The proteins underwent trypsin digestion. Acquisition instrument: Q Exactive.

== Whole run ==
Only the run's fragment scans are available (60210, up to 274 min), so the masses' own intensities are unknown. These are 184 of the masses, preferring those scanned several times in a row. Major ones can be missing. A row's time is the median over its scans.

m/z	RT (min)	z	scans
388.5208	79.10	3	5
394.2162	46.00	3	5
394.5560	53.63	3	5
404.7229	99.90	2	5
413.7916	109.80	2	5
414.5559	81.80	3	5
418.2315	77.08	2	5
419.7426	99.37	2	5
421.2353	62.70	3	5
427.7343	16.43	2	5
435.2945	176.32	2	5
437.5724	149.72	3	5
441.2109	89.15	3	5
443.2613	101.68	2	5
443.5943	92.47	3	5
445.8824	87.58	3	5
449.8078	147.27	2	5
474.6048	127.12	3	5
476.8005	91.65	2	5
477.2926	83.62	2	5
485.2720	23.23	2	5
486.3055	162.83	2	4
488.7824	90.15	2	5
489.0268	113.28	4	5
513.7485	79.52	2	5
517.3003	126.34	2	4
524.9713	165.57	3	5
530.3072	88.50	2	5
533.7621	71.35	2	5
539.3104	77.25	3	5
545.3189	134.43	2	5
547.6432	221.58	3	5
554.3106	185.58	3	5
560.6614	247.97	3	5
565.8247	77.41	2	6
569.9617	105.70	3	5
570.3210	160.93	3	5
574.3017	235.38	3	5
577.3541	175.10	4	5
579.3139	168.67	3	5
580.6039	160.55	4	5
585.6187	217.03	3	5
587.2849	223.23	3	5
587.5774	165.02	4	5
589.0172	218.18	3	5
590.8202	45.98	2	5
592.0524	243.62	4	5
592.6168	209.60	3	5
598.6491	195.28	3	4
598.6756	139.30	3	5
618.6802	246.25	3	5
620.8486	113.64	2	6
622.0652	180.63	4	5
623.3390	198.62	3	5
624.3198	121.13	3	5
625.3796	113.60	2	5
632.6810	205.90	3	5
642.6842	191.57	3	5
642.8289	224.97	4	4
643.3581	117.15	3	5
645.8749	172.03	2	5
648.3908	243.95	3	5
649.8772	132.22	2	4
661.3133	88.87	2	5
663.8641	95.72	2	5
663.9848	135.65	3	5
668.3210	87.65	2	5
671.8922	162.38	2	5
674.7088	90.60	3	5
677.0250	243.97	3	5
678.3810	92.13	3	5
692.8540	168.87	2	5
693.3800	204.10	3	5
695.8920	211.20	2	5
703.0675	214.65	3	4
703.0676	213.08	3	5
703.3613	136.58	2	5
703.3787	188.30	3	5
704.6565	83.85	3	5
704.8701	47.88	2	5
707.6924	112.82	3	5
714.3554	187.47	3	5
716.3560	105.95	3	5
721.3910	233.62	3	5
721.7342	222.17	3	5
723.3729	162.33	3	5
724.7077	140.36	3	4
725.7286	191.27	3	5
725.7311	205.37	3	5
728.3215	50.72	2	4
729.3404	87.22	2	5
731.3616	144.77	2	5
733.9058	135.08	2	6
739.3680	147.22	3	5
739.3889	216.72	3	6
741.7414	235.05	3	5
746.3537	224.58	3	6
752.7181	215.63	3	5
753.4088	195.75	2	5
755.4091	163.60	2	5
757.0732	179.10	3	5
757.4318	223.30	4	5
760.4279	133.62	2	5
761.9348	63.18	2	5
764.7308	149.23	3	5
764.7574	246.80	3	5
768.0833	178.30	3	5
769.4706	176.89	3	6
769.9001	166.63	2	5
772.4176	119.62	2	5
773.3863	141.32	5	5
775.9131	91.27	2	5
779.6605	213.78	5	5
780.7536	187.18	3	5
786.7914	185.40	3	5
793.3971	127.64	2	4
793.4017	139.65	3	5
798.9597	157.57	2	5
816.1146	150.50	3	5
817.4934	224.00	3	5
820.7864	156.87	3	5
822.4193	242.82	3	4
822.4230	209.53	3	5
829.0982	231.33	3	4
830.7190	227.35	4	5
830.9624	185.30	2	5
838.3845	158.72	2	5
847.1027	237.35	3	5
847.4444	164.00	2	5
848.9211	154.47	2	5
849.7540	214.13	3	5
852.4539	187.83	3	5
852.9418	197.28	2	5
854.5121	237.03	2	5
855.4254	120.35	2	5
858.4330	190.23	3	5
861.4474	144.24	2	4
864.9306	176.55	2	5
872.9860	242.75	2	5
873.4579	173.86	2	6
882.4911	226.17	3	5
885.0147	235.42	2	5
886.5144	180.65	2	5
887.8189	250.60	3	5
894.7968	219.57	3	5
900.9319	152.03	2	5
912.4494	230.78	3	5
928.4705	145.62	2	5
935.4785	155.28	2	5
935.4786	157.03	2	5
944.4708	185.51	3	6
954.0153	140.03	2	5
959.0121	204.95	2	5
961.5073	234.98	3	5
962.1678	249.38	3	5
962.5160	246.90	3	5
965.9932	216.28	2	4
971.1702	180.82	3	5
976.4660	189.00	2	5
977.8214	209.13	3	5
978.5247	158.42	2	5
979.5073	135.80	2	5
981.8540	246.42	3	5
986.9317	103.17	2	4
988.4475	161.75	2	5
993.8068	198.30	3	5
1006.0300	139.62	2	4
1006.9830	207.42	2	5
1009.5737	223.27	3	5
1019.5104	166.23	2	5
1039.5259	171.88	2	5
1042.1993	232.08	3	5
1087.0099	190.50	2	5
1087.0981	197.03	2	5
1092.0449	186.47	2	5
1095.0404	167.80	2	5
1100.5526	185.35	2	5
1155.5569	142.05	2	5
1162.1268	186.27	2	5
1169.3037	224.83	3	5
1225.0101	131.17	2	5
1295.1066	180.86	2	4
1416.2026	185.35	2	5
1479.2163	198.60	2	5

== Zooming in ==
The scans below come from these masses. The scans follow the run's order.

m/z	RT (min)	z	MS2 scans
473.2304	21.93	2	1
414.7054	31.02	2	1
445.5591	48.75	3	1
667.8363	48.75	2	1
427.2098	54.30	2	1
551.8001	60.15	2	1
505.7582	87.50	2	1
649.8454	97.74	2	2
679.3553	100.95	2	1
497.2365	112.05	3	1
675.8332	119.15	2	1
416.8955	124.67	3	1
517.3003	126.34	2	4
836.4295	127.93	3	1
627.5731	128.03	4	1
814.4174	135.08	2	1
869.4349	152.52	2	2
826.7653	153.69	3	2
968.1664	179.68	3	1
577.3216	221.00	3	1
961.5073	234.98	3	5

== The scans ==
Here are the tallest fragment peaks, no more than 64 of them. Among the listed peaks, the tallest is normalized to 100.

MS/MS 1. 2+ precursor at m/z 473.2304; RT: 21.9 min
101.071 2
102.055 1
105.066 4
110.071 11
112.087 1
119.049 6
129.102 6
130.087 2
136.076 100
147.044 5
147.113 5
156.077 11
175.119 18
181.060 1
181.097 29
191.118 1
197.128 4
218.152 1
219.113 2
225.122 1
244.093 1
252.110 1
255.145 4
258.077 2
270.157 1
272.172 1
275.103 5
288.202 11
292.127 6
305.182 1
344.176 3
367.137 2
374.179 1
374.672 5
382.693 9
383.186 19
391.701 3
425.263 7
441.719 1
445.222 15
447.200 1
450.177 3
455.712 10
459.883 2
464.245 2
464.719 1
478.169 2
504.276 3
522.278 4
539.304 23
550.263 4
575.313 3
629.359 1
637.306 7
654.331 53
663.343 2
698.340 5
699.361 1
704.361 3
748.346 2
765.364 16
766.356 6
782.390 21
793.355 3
Call: YQDNHLR (99%)
Annotated peaks:
101.071: imm(Q)
110.071: imm(H)
112.087: imm(R-17)
136.076: imm(Y)
175.119: y1
244.093: internal-QD
252.110: internal-NH
270.157: y4^2
275.103: b2-17
288.202: y2
292.127: b2
367.137: internal-DNH
382.693: y6-18^2
383.186: y6-17^2
391.701: y6^2
425.263: y3
464.719: prec-17^2
522.278: y4-17
539.304: y4
637.306: y5-17
654.331: y5
765.364: y6-17
782.390: y6

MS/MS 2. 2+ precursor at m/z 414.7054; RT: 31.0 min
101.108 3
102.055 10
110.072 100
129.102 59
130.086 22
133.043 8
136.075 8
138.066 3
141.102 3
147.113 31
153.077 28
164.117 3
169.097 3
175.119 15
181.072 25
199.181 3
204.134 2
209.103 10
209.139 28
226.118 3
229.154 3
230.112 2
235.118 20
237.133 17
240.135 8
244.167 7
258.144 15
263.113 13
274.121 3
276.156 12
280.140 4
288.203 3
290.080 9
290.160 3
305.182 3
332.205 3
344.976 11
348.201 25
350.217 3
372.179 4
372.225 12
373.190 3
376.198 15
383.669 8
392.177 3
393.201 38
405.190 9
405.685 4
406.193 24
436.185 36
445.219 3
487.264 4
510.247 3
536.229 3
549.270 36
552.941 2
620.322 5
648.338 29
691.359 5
Call: [+43.0058]-HVMVDGK (85%)
Annotated peaks:
101.108: imm(K)
110.072: imm(H)
129.102: y1-18
130.086: y1-17
147.113: y1
153.077: a1
181.072: b1
204.134: y2
280.140: b2
406.193: prec-17^2
510.247: b4
549.270: y5
648.338: y6

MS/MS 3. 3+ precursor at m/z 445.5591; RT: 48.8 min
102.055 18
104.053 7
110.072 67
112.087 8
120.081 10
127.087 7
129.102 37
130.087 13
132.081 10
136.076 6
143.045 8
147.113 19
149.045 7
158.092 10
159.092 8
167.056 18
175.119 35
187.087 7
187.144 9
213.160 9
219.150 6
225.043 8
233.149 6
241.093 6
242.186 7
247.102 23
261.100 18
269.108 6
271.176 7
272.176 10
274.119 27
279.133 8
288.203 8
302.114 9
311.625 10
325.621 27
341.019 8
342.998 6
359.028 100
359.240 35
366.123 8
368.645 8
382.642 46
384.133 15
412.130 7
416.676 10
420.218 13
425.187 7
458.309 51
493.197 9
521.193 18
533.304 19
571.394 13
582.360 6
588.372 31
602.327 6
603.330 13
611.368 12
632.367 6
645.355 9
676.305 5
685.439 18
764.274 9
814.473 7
Call: HMDHENIVAIR (99%)
Annotated peaks:
102.055: imm(E)
104.053: imm(M)
110.072: imm(H)
112.087: imm(R-17)
158.092: y1-17
175.119: y1
213.160: internal-IV
261.100: b4^2
269.108: b2
271.176: y2-17
288.203: y2
325.621: b5^2
359.240: y3
366.123: b3-18
382.642: b6^2
384.133: b3
458.309: y4
493.197: a4
521.193: b4
571.394: y5
685.439: y6
764.274: b6
814.473: y7

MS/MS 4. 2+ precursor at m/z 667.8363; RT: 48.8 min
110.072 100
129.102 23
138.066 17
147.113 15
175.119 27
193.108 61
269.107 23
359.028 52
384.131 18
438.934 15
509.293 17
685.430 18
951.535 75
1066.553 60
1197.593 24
Same neutral mass as scan 3, in a different charge state and at about the same time. Recurring here: that scan's b2, b3, y1 and y6.
Call: HMDHENIVAIR (99%)
Annotated peaks:
110.072: imm(H)
175.119: y1
269.107: b2
384.131: b3
685.430: y6
951.535: y8
1066.553: y9
1197.593: y10

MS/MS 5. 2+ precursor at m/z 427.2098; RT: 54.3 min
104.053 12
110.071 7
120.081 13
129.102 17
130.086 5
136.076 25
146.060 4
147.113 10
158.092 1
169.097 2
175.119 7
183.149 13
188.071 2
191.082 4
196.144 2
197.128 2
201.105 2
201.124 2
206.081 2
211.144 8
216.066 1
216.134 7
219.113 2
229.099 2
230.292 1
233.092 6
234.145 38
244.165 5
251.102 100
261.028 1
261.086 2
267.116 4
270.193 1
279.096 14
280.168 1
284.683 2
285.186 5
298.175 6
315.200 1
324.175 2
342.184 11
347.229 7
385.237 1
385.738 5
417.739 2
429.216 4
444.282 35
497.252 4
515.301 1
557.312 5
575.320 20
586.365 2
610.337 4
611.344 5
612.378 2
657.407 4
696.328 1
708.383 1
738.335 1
Call: none found

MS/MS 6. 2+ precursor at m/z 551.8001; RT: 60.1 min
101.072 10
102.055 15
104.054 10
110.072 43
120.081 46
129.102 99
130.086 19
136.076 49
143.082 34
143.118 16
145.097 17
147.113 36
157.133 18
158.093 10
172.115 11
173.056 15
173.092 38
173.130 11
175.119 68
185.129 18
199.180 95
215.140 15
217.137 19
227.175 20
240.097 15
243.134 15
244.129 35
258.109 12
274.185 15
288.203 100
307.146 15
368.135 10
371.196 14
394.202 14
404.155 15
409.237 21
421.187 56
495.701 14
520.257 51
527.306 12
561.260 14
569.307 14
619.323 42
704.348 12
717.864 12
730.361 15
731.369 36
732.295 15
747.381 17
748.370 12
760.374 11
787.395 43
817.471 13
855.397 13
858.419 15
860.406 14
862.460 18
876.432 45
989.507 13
Call: ILEQVVNC[+57.0215]K (99%)
Annotated peaks:
101.072: imm(Q)
102.055: imm(E)
129.102: y1-18
130.086: y1-17
147.113: y1
199.180: a2
227.175: b2
307.146: y2
404.155: y3-17
421.187: y3
520.257: y4
619.323: y5
730.361: y6-17
747.381: y6
858.419: y7-18
876.432: y7
989.507: y8

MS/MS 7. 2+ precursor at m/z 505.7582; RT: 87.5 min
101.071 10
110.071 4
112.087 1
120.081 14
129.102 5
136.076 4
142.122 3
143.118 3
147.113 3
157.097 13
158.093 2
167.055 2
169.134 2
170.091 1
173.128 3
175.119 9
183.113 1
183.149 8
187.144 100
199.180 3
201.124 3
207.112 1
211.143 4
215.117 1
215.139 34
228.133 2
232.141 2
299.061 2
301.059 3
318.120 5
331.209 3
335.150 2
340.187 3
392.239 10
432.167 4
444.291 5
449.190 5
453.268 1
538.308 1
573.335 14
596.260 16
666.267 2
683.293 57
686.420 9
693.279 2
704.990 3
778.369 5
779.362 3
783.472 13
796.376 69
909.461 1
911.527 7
Call: TLLSFNC[+57.0215]R (99%)
Annotated peaks:
112.087: imm(R-17)
120.081: imm(F)
158.093: y1-17
173.128: internal-LS-28
175.119: y1
183.113: internal-LS-18
187.144: a2
201.124: internal-LS
215.139: b2
318.120: y2-17
335.150: y2
432.167: y3-17
449.190: y3
596.260: y4
666.267: y5-17
683.293: y5
778.369: y6-18
796.376: y6
909.461: y7

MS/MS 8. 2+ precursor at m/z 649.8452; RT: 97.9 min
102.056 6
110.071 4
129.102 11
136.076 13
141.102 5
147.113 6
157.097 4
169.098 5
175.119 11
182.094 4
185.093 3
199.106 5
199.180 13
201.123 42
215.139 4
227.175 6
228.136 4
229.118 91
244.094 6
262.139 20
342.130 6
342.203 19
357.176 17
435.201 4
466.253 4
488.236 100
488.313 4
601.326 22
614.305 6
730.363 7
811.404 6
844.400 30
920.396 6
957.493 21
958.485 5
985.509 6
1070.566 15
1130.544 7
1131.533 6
Call: VEIINELPEDK (99%)
Annotated peaks:
102.056: imm(E)
129.102: y1-18
147.113: y1
199.180: internal-II-28
201.123: a2
227.175: internal-II
228.136: internal-IN
229.118: b2
244.094: internal-NE
262.139: y2
342.130: internal-PED
342.203: b3
357.176: y6-17^2
488.236: y4
601.326: y5
730.363: y6
844.400: y7
957.493: y8
1070.566: y9

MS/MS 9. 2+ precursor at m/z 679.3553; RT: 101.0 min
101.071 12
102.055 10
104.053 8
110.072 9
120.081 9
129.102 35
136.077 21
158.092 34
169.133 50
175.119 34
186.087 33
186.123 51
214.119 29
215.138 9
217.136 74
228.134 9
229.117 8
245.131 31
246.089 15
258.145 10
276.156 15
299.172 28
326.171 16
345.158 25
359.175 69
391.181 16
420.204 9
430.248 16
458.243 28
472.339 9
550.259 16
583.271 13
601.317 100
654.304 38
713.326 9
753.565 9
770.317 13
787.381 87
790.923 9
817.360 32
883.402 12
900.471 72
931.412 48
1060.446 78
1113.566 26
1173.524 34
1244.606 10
Call: IMNVIGEPIDEK (99%)
Annotated peaks:
102.055: imm(E)
104.053: imm(M)
129.102: y1-18
186.123: internal-NV-28
214.119: internal-NV
217.136: a2
229.117: internal-ID
245.131: b2
246.089: internal-MN
258.145: y2-18
276.156: y2
326.171: internal-PID
345.158: internal-MNV
359.175: b3
391.181: y3
430.248: a4
458.243: b4
601.317: y5
713.326: y6-17
787.381: y7
900.471: y8
1113.566: y10
1244.606: y11
Looks chimeric with: NALENYAYNMR (2+, m/z 679.81): y1 175.119, b2 186.087, b3 299.172, y3 420.204, y5 654.304, y6 817.360, y7 931.412, y8 1060.446

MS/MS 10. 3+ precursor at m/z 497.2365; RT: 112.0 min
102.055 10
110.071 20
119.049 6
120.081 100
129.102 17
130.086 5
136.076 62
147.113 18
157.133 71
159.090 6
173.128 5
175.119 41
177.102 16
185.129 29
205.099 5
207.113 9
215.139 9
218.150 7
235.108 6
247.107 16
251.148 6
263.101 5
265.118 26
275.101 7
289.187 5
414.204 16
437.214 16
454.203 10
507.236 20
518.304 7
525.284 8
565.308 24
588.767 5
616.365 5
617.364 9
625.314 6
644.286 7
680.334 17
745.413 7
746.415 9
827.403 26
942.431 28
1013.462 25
Call: ALEYADFDKFDR (99%)
Annotated peaks:
102.055: imm(E)
120.081: imm(F)
136.076: imm(Y)
157.133: a2
175.119: y1
185.129: b2
207.113: internal-YA-28
235.108: internal-YA
263.101: internal-DF
414.204: y6^2
437.214: y3
507.236: y8^2
565.308: y4
588.767: y9^2
644.286: y10-18^2
680.334: y5
827.403: y6
942.431: y7
1013.462: y8

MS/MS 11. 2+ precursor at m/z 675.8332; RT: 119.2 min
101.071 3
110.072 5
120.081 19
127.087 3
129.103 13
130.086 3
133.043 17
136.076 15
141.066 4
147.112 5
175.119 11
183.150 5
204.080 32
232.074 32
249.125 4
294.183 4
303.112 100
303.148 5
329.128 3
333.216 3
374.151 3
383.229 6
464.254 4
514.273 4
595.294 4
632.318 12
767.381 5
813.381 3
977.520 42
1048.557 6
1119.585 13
Call: C[+57.0215]AAAPLTAMMSVK (99%)
Annotated peaks:
129.103: y1-18
130.086: y1-17
133.043: a1
147.112: y1
204.080: a2
232.074: b2
303.112: b3
333.216: y3
374.151: b4
383.229: internal-APLT
464.254: y4
514.273: internal-PLTAM
595.294: y5
767.381: y7
977.520: y9
1048.557: y10
1119.585: y11

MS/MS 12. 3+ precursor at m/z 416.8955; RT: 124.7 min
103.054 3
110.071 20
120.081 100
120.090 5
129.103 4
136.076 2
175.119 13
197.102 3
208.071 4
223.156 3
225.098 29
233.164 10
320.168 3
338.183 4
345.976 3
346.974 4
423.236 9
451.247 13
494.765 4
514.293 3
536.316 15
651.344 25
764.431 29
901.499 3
Call: FLSHLDITFR (99%)
Annotated peaks:
110.071: imm(H)
120.081: imm(F)
175.119: y1
197.102: internal-SH-28
225.098: internal-SH
233.164: a2
338.183: internal-LSH
423.236: y3
451.247: y7^2
494.765: y8^2
536.316: y4
651.344: y5
764.431: y6
901.499: y7

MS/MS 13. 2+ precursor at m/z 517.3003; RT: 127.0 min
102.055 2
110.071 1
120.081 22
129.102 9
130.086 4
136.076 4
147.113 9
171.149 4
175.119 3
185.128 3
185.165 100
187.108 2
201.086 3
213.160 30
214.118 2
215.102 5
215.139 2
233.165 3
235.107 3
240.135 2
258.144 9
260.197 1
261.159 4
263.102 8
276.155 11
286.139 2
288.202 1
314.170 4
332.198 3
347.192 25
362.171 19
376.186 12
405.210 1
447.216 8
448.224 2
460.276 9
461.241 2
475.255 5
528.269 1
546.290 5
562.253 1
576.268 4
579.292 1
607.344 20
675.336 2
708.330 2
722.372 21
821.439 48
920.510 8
Call: LVVDFLAEK (99%)
Annotated peaks:
102.055: imm(E)
120.081: imm(F)
129.102: y1-18
130.086: y1-17
147.113: y1
185.128: internal-LA
185.165: a2
187.108: internal-VD-28
201.086: internal-AE
213.160: b2
215.102: internal-VD
233.165: internal-FL-28
235.107: internal-DF-28
258.144: y2-18
261.159: internal-FL
263.102: internal-DF
276.155: y2
314.170: internal-VVD
332.198: internal-FLA
347.192: y3
362.171: internal-VDF
376.186: internal-DFL
460.276: y4
461.241: internal-VVDF
475.255: internal-VDFL
607.344: y5
722.372: y6
821.439: y7
920.510: y8

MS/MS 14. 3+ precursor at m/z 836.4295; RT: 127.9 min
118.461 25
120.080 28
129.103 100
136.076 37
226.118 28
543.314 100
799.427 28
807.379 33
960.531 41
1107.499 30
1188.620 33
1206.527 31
Call: none found

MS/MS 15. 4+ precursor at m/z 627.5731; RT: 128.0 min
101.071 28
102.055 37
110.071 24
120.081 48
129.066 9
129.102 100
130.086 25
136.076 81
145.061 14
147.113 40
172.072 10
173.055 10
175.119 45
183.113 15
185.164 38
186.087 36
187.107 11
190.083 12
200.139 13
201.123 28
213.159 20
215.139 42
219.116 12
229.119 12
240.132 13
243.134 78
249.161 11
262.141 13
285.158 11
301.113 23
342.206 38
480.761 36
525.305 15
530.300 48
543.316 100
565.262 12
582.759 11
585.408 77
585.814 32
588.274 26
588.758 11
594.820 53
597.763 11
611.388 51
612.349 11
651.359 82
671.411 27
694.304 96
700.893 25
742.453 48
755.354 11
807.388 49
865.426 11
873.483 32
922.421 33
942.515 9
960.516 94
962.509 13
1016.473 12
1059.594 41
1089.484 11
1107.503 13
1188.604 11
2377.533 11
Call: no reliable match

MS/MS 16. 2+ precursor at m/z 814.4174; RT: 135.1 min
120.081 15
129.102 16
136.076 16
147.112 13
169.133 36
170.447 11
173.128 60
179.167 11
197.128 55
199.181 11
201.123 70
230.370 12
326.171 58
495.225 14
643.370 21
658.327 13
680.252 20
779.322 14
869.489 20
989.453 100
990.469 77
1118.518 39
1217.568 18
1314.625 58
Call: SLLPVEPLVDEC[+57.0215]EK (99%)
Annotated peaks:
129.102: y1-18
147.112: y1
169.133: internal-PV-28
173.128: a2
197.128: internal-PV
201.123: b2
326.171: internal-PVE
495.225: y8^2
680.252: y5
779.322: y6
989.453: y8
1217.568: y10
1314.625: y11

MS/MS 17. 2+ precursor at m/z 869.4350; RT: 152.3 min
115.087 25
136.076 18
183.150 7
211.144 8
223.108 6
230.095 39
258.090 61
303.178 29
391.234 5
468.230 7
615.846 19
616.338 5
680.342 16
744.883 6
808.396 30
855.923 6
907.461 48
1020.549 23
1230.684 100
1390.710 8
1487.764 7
Call: YSPC[+57.0215]PLLVQYVDAGR (99%)
Annotated peaks:
136.076: imm(Y)
183.150: internal-PL-28
211.144: internal-PL
223.108: a2
230.095: internal-PC[+57.0215]-28
258.090: internal-PC[+57.0215]
303.178: y3
468.230: internal-PC[+57.0215]PL
615.846: y11^2
680.342: y6
808.396: y7
907.461: y8
1020.549: y9
1230.684: y11
1390.710: y12
1487.764: y13

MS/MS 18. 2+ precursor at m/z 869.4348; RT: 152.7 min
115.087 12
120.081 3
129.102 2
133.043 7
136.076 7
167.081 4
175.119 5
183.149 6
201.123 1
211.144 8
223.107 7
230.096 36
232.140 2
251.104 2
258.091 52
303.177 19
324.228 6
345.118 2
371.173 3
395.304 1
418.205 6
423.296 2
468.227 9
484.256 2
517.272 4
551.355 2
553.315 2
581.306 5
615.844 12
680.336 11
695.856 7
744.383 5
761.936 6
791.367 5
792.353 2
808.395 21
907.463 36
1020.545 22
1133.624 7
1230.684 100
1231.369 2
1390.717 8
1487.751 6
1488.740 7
Same precursor as scan 17 and at about the same time. Recurring here: scan 17's y6, y7, y8, y9, y11, y11^2, y12 and y13.
Call: YSPC[+57.0215]PLLVQYVDAGR (99%)
Annotated peaks:
133.043: imm(C(cam))
136.076: imm(Y)
175.119: y1
183.149: internal-PL-28
211.144: internal-PL
223.107: a2
230.096: internal-PC[+57.0215]-28
232.140: y2
251.104: b2
258.091: internal-PC[+57.0215]
303.177: y3
324.228: internal-PLL
371.173: internal-C[+57.0215]PL
418.205: y4
423.296: internal-PLLV
468.227: internal-PC[+57.0215]PL
484.256: internal-C[+57.0215]PLL
517.272: y5
551.355: internal-PLLVQ
615.844: y11^2
680.336: y6
695.856: y12^2
744.383: y13^2
791.367: y7-17
808.395: y7
907.463: y8
1020.545: y9
1133.624: y10
1230.684: y11
1390.717: y12
1487.751: y13

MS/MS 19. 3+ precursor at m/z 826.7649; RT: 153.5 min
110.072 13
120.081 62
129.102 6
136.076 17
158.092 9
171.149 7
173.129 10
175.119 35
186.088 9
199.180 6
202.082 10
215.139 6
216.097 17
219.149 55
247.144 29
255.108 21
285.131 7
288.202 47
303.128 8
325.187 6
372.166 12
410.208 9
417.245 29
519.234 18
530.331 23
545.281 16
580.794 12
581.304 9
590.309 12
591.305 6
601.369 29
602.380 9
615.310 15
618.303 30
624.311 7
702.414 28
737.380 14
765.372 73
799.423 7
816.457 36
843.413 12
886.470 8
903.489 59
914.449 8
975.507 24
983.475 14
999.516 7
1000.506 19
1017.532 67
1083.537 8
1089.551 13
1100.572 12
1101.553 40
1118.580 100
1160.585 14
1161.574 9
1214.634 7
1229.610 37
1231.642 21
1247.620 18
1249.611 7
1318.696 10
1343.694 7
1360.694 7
Call: FVYAHFPINASITNSNTAIEIR (99%)
Annotated peaks:
110.072: imm(H)
120.081: imm(F)
136.076: imm(Y)
158.092: y1-17
175.119: y1
186.088: internal-NA
202.082: internal-NS
215.139: internal-IT
216.097: internal-TN
219.149: a2
247.144: b2
288.202: y2
303.128: internal-TNS
325.187: internal-PIN
372.166: internal-YAH
410.208: b3
417.245: y3
519.234: internal-YAHF
530.331: y4
545.281: b9^2
580.794: b10^2
590.309: a5
601.369: y5
615.310: b11-18^2
618.303: b5
624.311: b11^2
702.414: y6
737.380: a6
765.372: b6
799.423: y7-17
816.457: y7
886.470: y8-17
903.489: y8
975.507: b8
999.516: y18^2
1000.506: y9-17
1017.532: y9
1089.551: b9
1100.572: y10-18
1101.553: y10-17
1118.580: y10
1160.585: b10
1214.634: y11-17
1229.610: b11-18
1247.620: b11
1318.696: y12
1360.694: b12

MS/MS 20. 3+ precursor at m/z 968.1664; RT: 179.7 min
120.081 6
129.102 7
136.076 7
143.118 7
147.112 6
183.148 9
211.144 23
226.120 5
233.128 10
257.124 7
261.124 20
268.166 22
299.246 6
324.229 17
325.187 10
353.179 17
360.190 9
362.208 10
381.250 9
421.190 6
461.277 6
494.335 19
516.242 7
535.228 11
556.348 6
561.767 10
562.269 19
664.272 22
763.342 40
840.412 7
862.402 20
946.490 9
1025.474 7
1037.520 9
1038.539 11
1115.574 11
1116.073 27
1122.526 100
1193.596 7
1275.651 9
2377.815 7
Call: GLPIILNGYIAGQEAGNVPYVVENGC[+57.0215]GK (90%)
Annotated peaks:
129.102: y1-18
136.076: imm(Y)
143.118: a2
147.112: y1
183.148: internal-LP-28
211.144: internal-LP
233.128: internal-PY-28
257.124: internal-AGQ
261.124: internal-PY
268.166: b3
324.229: internal-LPI
360.190: internal-VPY
362.208: internal-YVV
381.250: b4
421.190: y4
494.335: b5
535.228: y5
561.767: y10^2
664.272: y6
763.342: y7
862.402: y8
1025.474: y9
1122.526: y10

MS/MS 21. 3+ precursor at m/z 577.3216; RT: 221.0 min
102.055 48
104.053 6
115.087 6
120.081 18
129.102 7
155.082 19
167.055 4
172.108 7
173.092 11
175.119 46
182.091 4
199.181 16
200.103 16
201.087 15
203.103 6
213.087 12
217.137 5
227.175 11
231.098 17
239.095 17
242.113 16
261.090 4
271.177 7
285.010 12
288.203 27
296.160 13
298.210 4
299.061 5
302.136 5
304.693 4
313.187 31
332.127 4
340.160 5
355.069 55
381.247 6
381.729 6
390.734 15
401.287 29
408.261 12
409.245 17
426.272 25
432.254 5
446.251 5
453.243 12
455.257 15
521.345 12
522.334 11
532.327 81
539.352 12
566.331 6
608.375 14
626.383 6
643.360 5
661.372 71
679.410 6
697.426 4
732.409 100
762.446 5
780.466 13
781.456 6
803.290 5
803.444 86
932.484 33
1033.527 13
Call: QAILLSATEAAEMILR (99%)
Annotated peaks:
102.055: imm(E)
104.053: imm(M)
155.082: internal-AT-18
172.108: a2
173.092: internal-AT
175.119: y1
182.091: b2-18
199.181: internal-IL-28
200.103: b2
201.087: internal-EA
203.103: internal-TE-28
213.087: internal-TE-18
227.175: internal-IL
231.098: internal-TE
261.090: internal-EM
271.177: y2-17
288.203: y2
296.160: b3-17
298.210: internal-AIL
302.136: internal-ATE
313.187: b3
332.127: internal-AEM
401.287: y3
408.261: b4-18
409.245: b4-17
426.272: b4
521.345: b5-18
522.334: b5-17
532.327: y4
539.352: b5
608.375: b6-18
626.383: b6
643.360: y5-18
661.372: y5
679.410: b7-18
697.426: b7
732.409: y6
780.466: b8-18
803.444: y7
932.484: y8
1033.527: y9

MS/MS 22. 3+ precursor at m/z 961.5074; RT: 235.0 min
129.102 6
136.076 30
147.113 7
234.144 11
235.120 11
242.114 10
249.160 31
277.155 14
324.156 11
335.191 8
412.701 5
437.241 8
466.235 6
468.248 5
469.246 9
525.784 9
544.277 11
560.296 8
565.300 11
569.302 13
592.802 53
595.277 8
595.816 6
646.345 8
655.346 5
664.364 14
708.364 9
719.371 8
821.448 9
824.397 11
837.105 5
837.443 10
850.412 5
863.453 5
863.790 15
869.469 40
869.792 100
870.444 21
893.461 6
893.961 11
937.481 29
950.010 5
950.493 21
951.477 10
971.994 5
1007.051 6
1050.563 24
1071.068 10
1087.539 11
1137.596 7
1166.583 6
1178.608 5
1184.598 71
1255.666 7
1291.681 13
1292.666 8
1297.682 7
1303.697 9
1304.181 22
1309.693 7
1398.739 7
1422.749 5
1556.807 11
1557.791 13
Call: YLPPELQVC[+57.0215]LISATLPHEILEMTSK (99%)
Annotated peaks:
129.102: y1-18
136.076: imm(Y)
147.113: y1
234.144: y2
249.160: a2
277.155: b2
324.156: internal-PPE
335.191: y3
437.241: internal-LPPE
466.235: y4
468.248: internal-PELQ
544.277: y9^2
565.300: internal-PPELQ
592.802: y10^2
595.277: y5
664.364: internal-PPELQV
708.364: y6
719.371: internal-PHEILE
821.448: y7
837.105: y22^3
837.443: y22^3+i
950.493: y8
971.994: y17^2
1087.539: y9
1166.583: y10-18
1184.598: y10
1297.682: y11
1303.697: y23^2
1309.693: b11-17
1398.739: y12
1556.807: y14

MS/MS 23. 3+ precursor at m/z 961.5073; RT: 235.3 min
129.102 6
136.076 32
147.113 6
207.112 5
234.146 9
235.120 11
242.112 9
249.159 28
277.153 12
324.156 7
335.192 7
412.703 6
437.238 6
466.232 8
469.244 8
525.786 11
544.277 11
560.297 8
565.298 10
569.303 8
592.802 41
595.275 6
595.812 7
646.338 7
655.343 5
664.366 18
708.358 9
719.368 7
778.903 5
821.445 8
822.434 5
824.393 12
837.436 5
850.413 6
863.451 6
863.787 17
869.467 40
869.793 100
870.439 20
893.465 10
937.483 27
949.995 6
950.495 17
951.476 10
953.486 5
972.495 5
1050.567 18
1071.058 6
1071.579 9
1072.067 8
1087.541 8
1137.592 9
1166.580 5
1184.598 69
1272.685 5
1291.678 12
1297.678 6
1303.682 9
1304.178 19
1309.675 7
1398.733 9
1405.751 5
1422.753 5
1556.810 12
Same precursor as scan 22 and at about the same time. Recurring here: that scan's y9, y9^2, y10, y10^2, y11, y12, y14 and y23^2.
Call: YLPPELQVC[+57.0215]LISATLPHEILEMTSK (99%)
Annotated peaks:
129.102: y1-18
136.076: imm(Y)
147.113: y1
234.146: y2
249.159: a2
277.153: b2
324.156: internal-PPE
335.192: y3
437.238: internal-LPPE
466.232: y4
544.277: y9^2
565.298: internal-PPELQ
592.802: y10^2
595.275: y5
664.366: internal-PPELQV
708.358: y6
719.368: internal-PHEILE
778.903: y14^2
821.445: y7
950.495: y8
1087.541: y9
1166.580: y10-18
1184.598: y10
1297.678: y11
1303.682: y23^2
1304.178: y23^2+i
1309.675: b11-17
1398.733: y12
1556.810: y14

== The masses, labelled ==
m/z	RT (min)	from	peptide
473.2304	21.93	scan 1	YQDNHLR
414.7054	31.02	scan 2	[+43.0058]-HVMVDGK
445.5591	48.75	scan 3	HMDHENIVAIR
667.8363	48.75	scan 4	HMDHENIVAIR
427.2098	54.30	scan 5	unlabelled
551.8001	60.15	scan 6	ILEQVVNC[+57.0215]K
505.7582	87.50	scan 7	TLLSFNC[+57.0215]R
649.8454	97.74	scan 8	VEIINELPEDK
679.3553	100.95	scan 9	IMNVIGEPIDEK
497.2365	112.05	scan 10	ALEYADFDKFDR
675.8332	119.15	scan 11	C[+57.0215]AAAPLTAMMSVK
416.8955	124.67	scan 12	FLSHLDITFR
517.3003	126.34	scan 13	LVVDFLAEK
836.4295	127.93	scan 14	unlabelled
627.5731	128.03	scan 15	unlabelled
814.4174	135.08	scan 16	SLLPVEPLVDEC[+57.0215]EK
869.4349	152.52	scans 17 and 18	YSPC[+57.0215]PLLVQYVDAGR
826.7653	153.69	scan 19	FVYAHFPINASITNSNTAIEIR
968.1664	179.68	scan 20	GLPIILNGYIAGQEAGNVPYVVENGC[+57.0215]GK
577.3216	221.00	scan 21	QAILLSATEAAEMILR
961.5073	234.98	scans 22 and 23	YLPPELQVC[+57.0215]LISATLPHEILEMTSK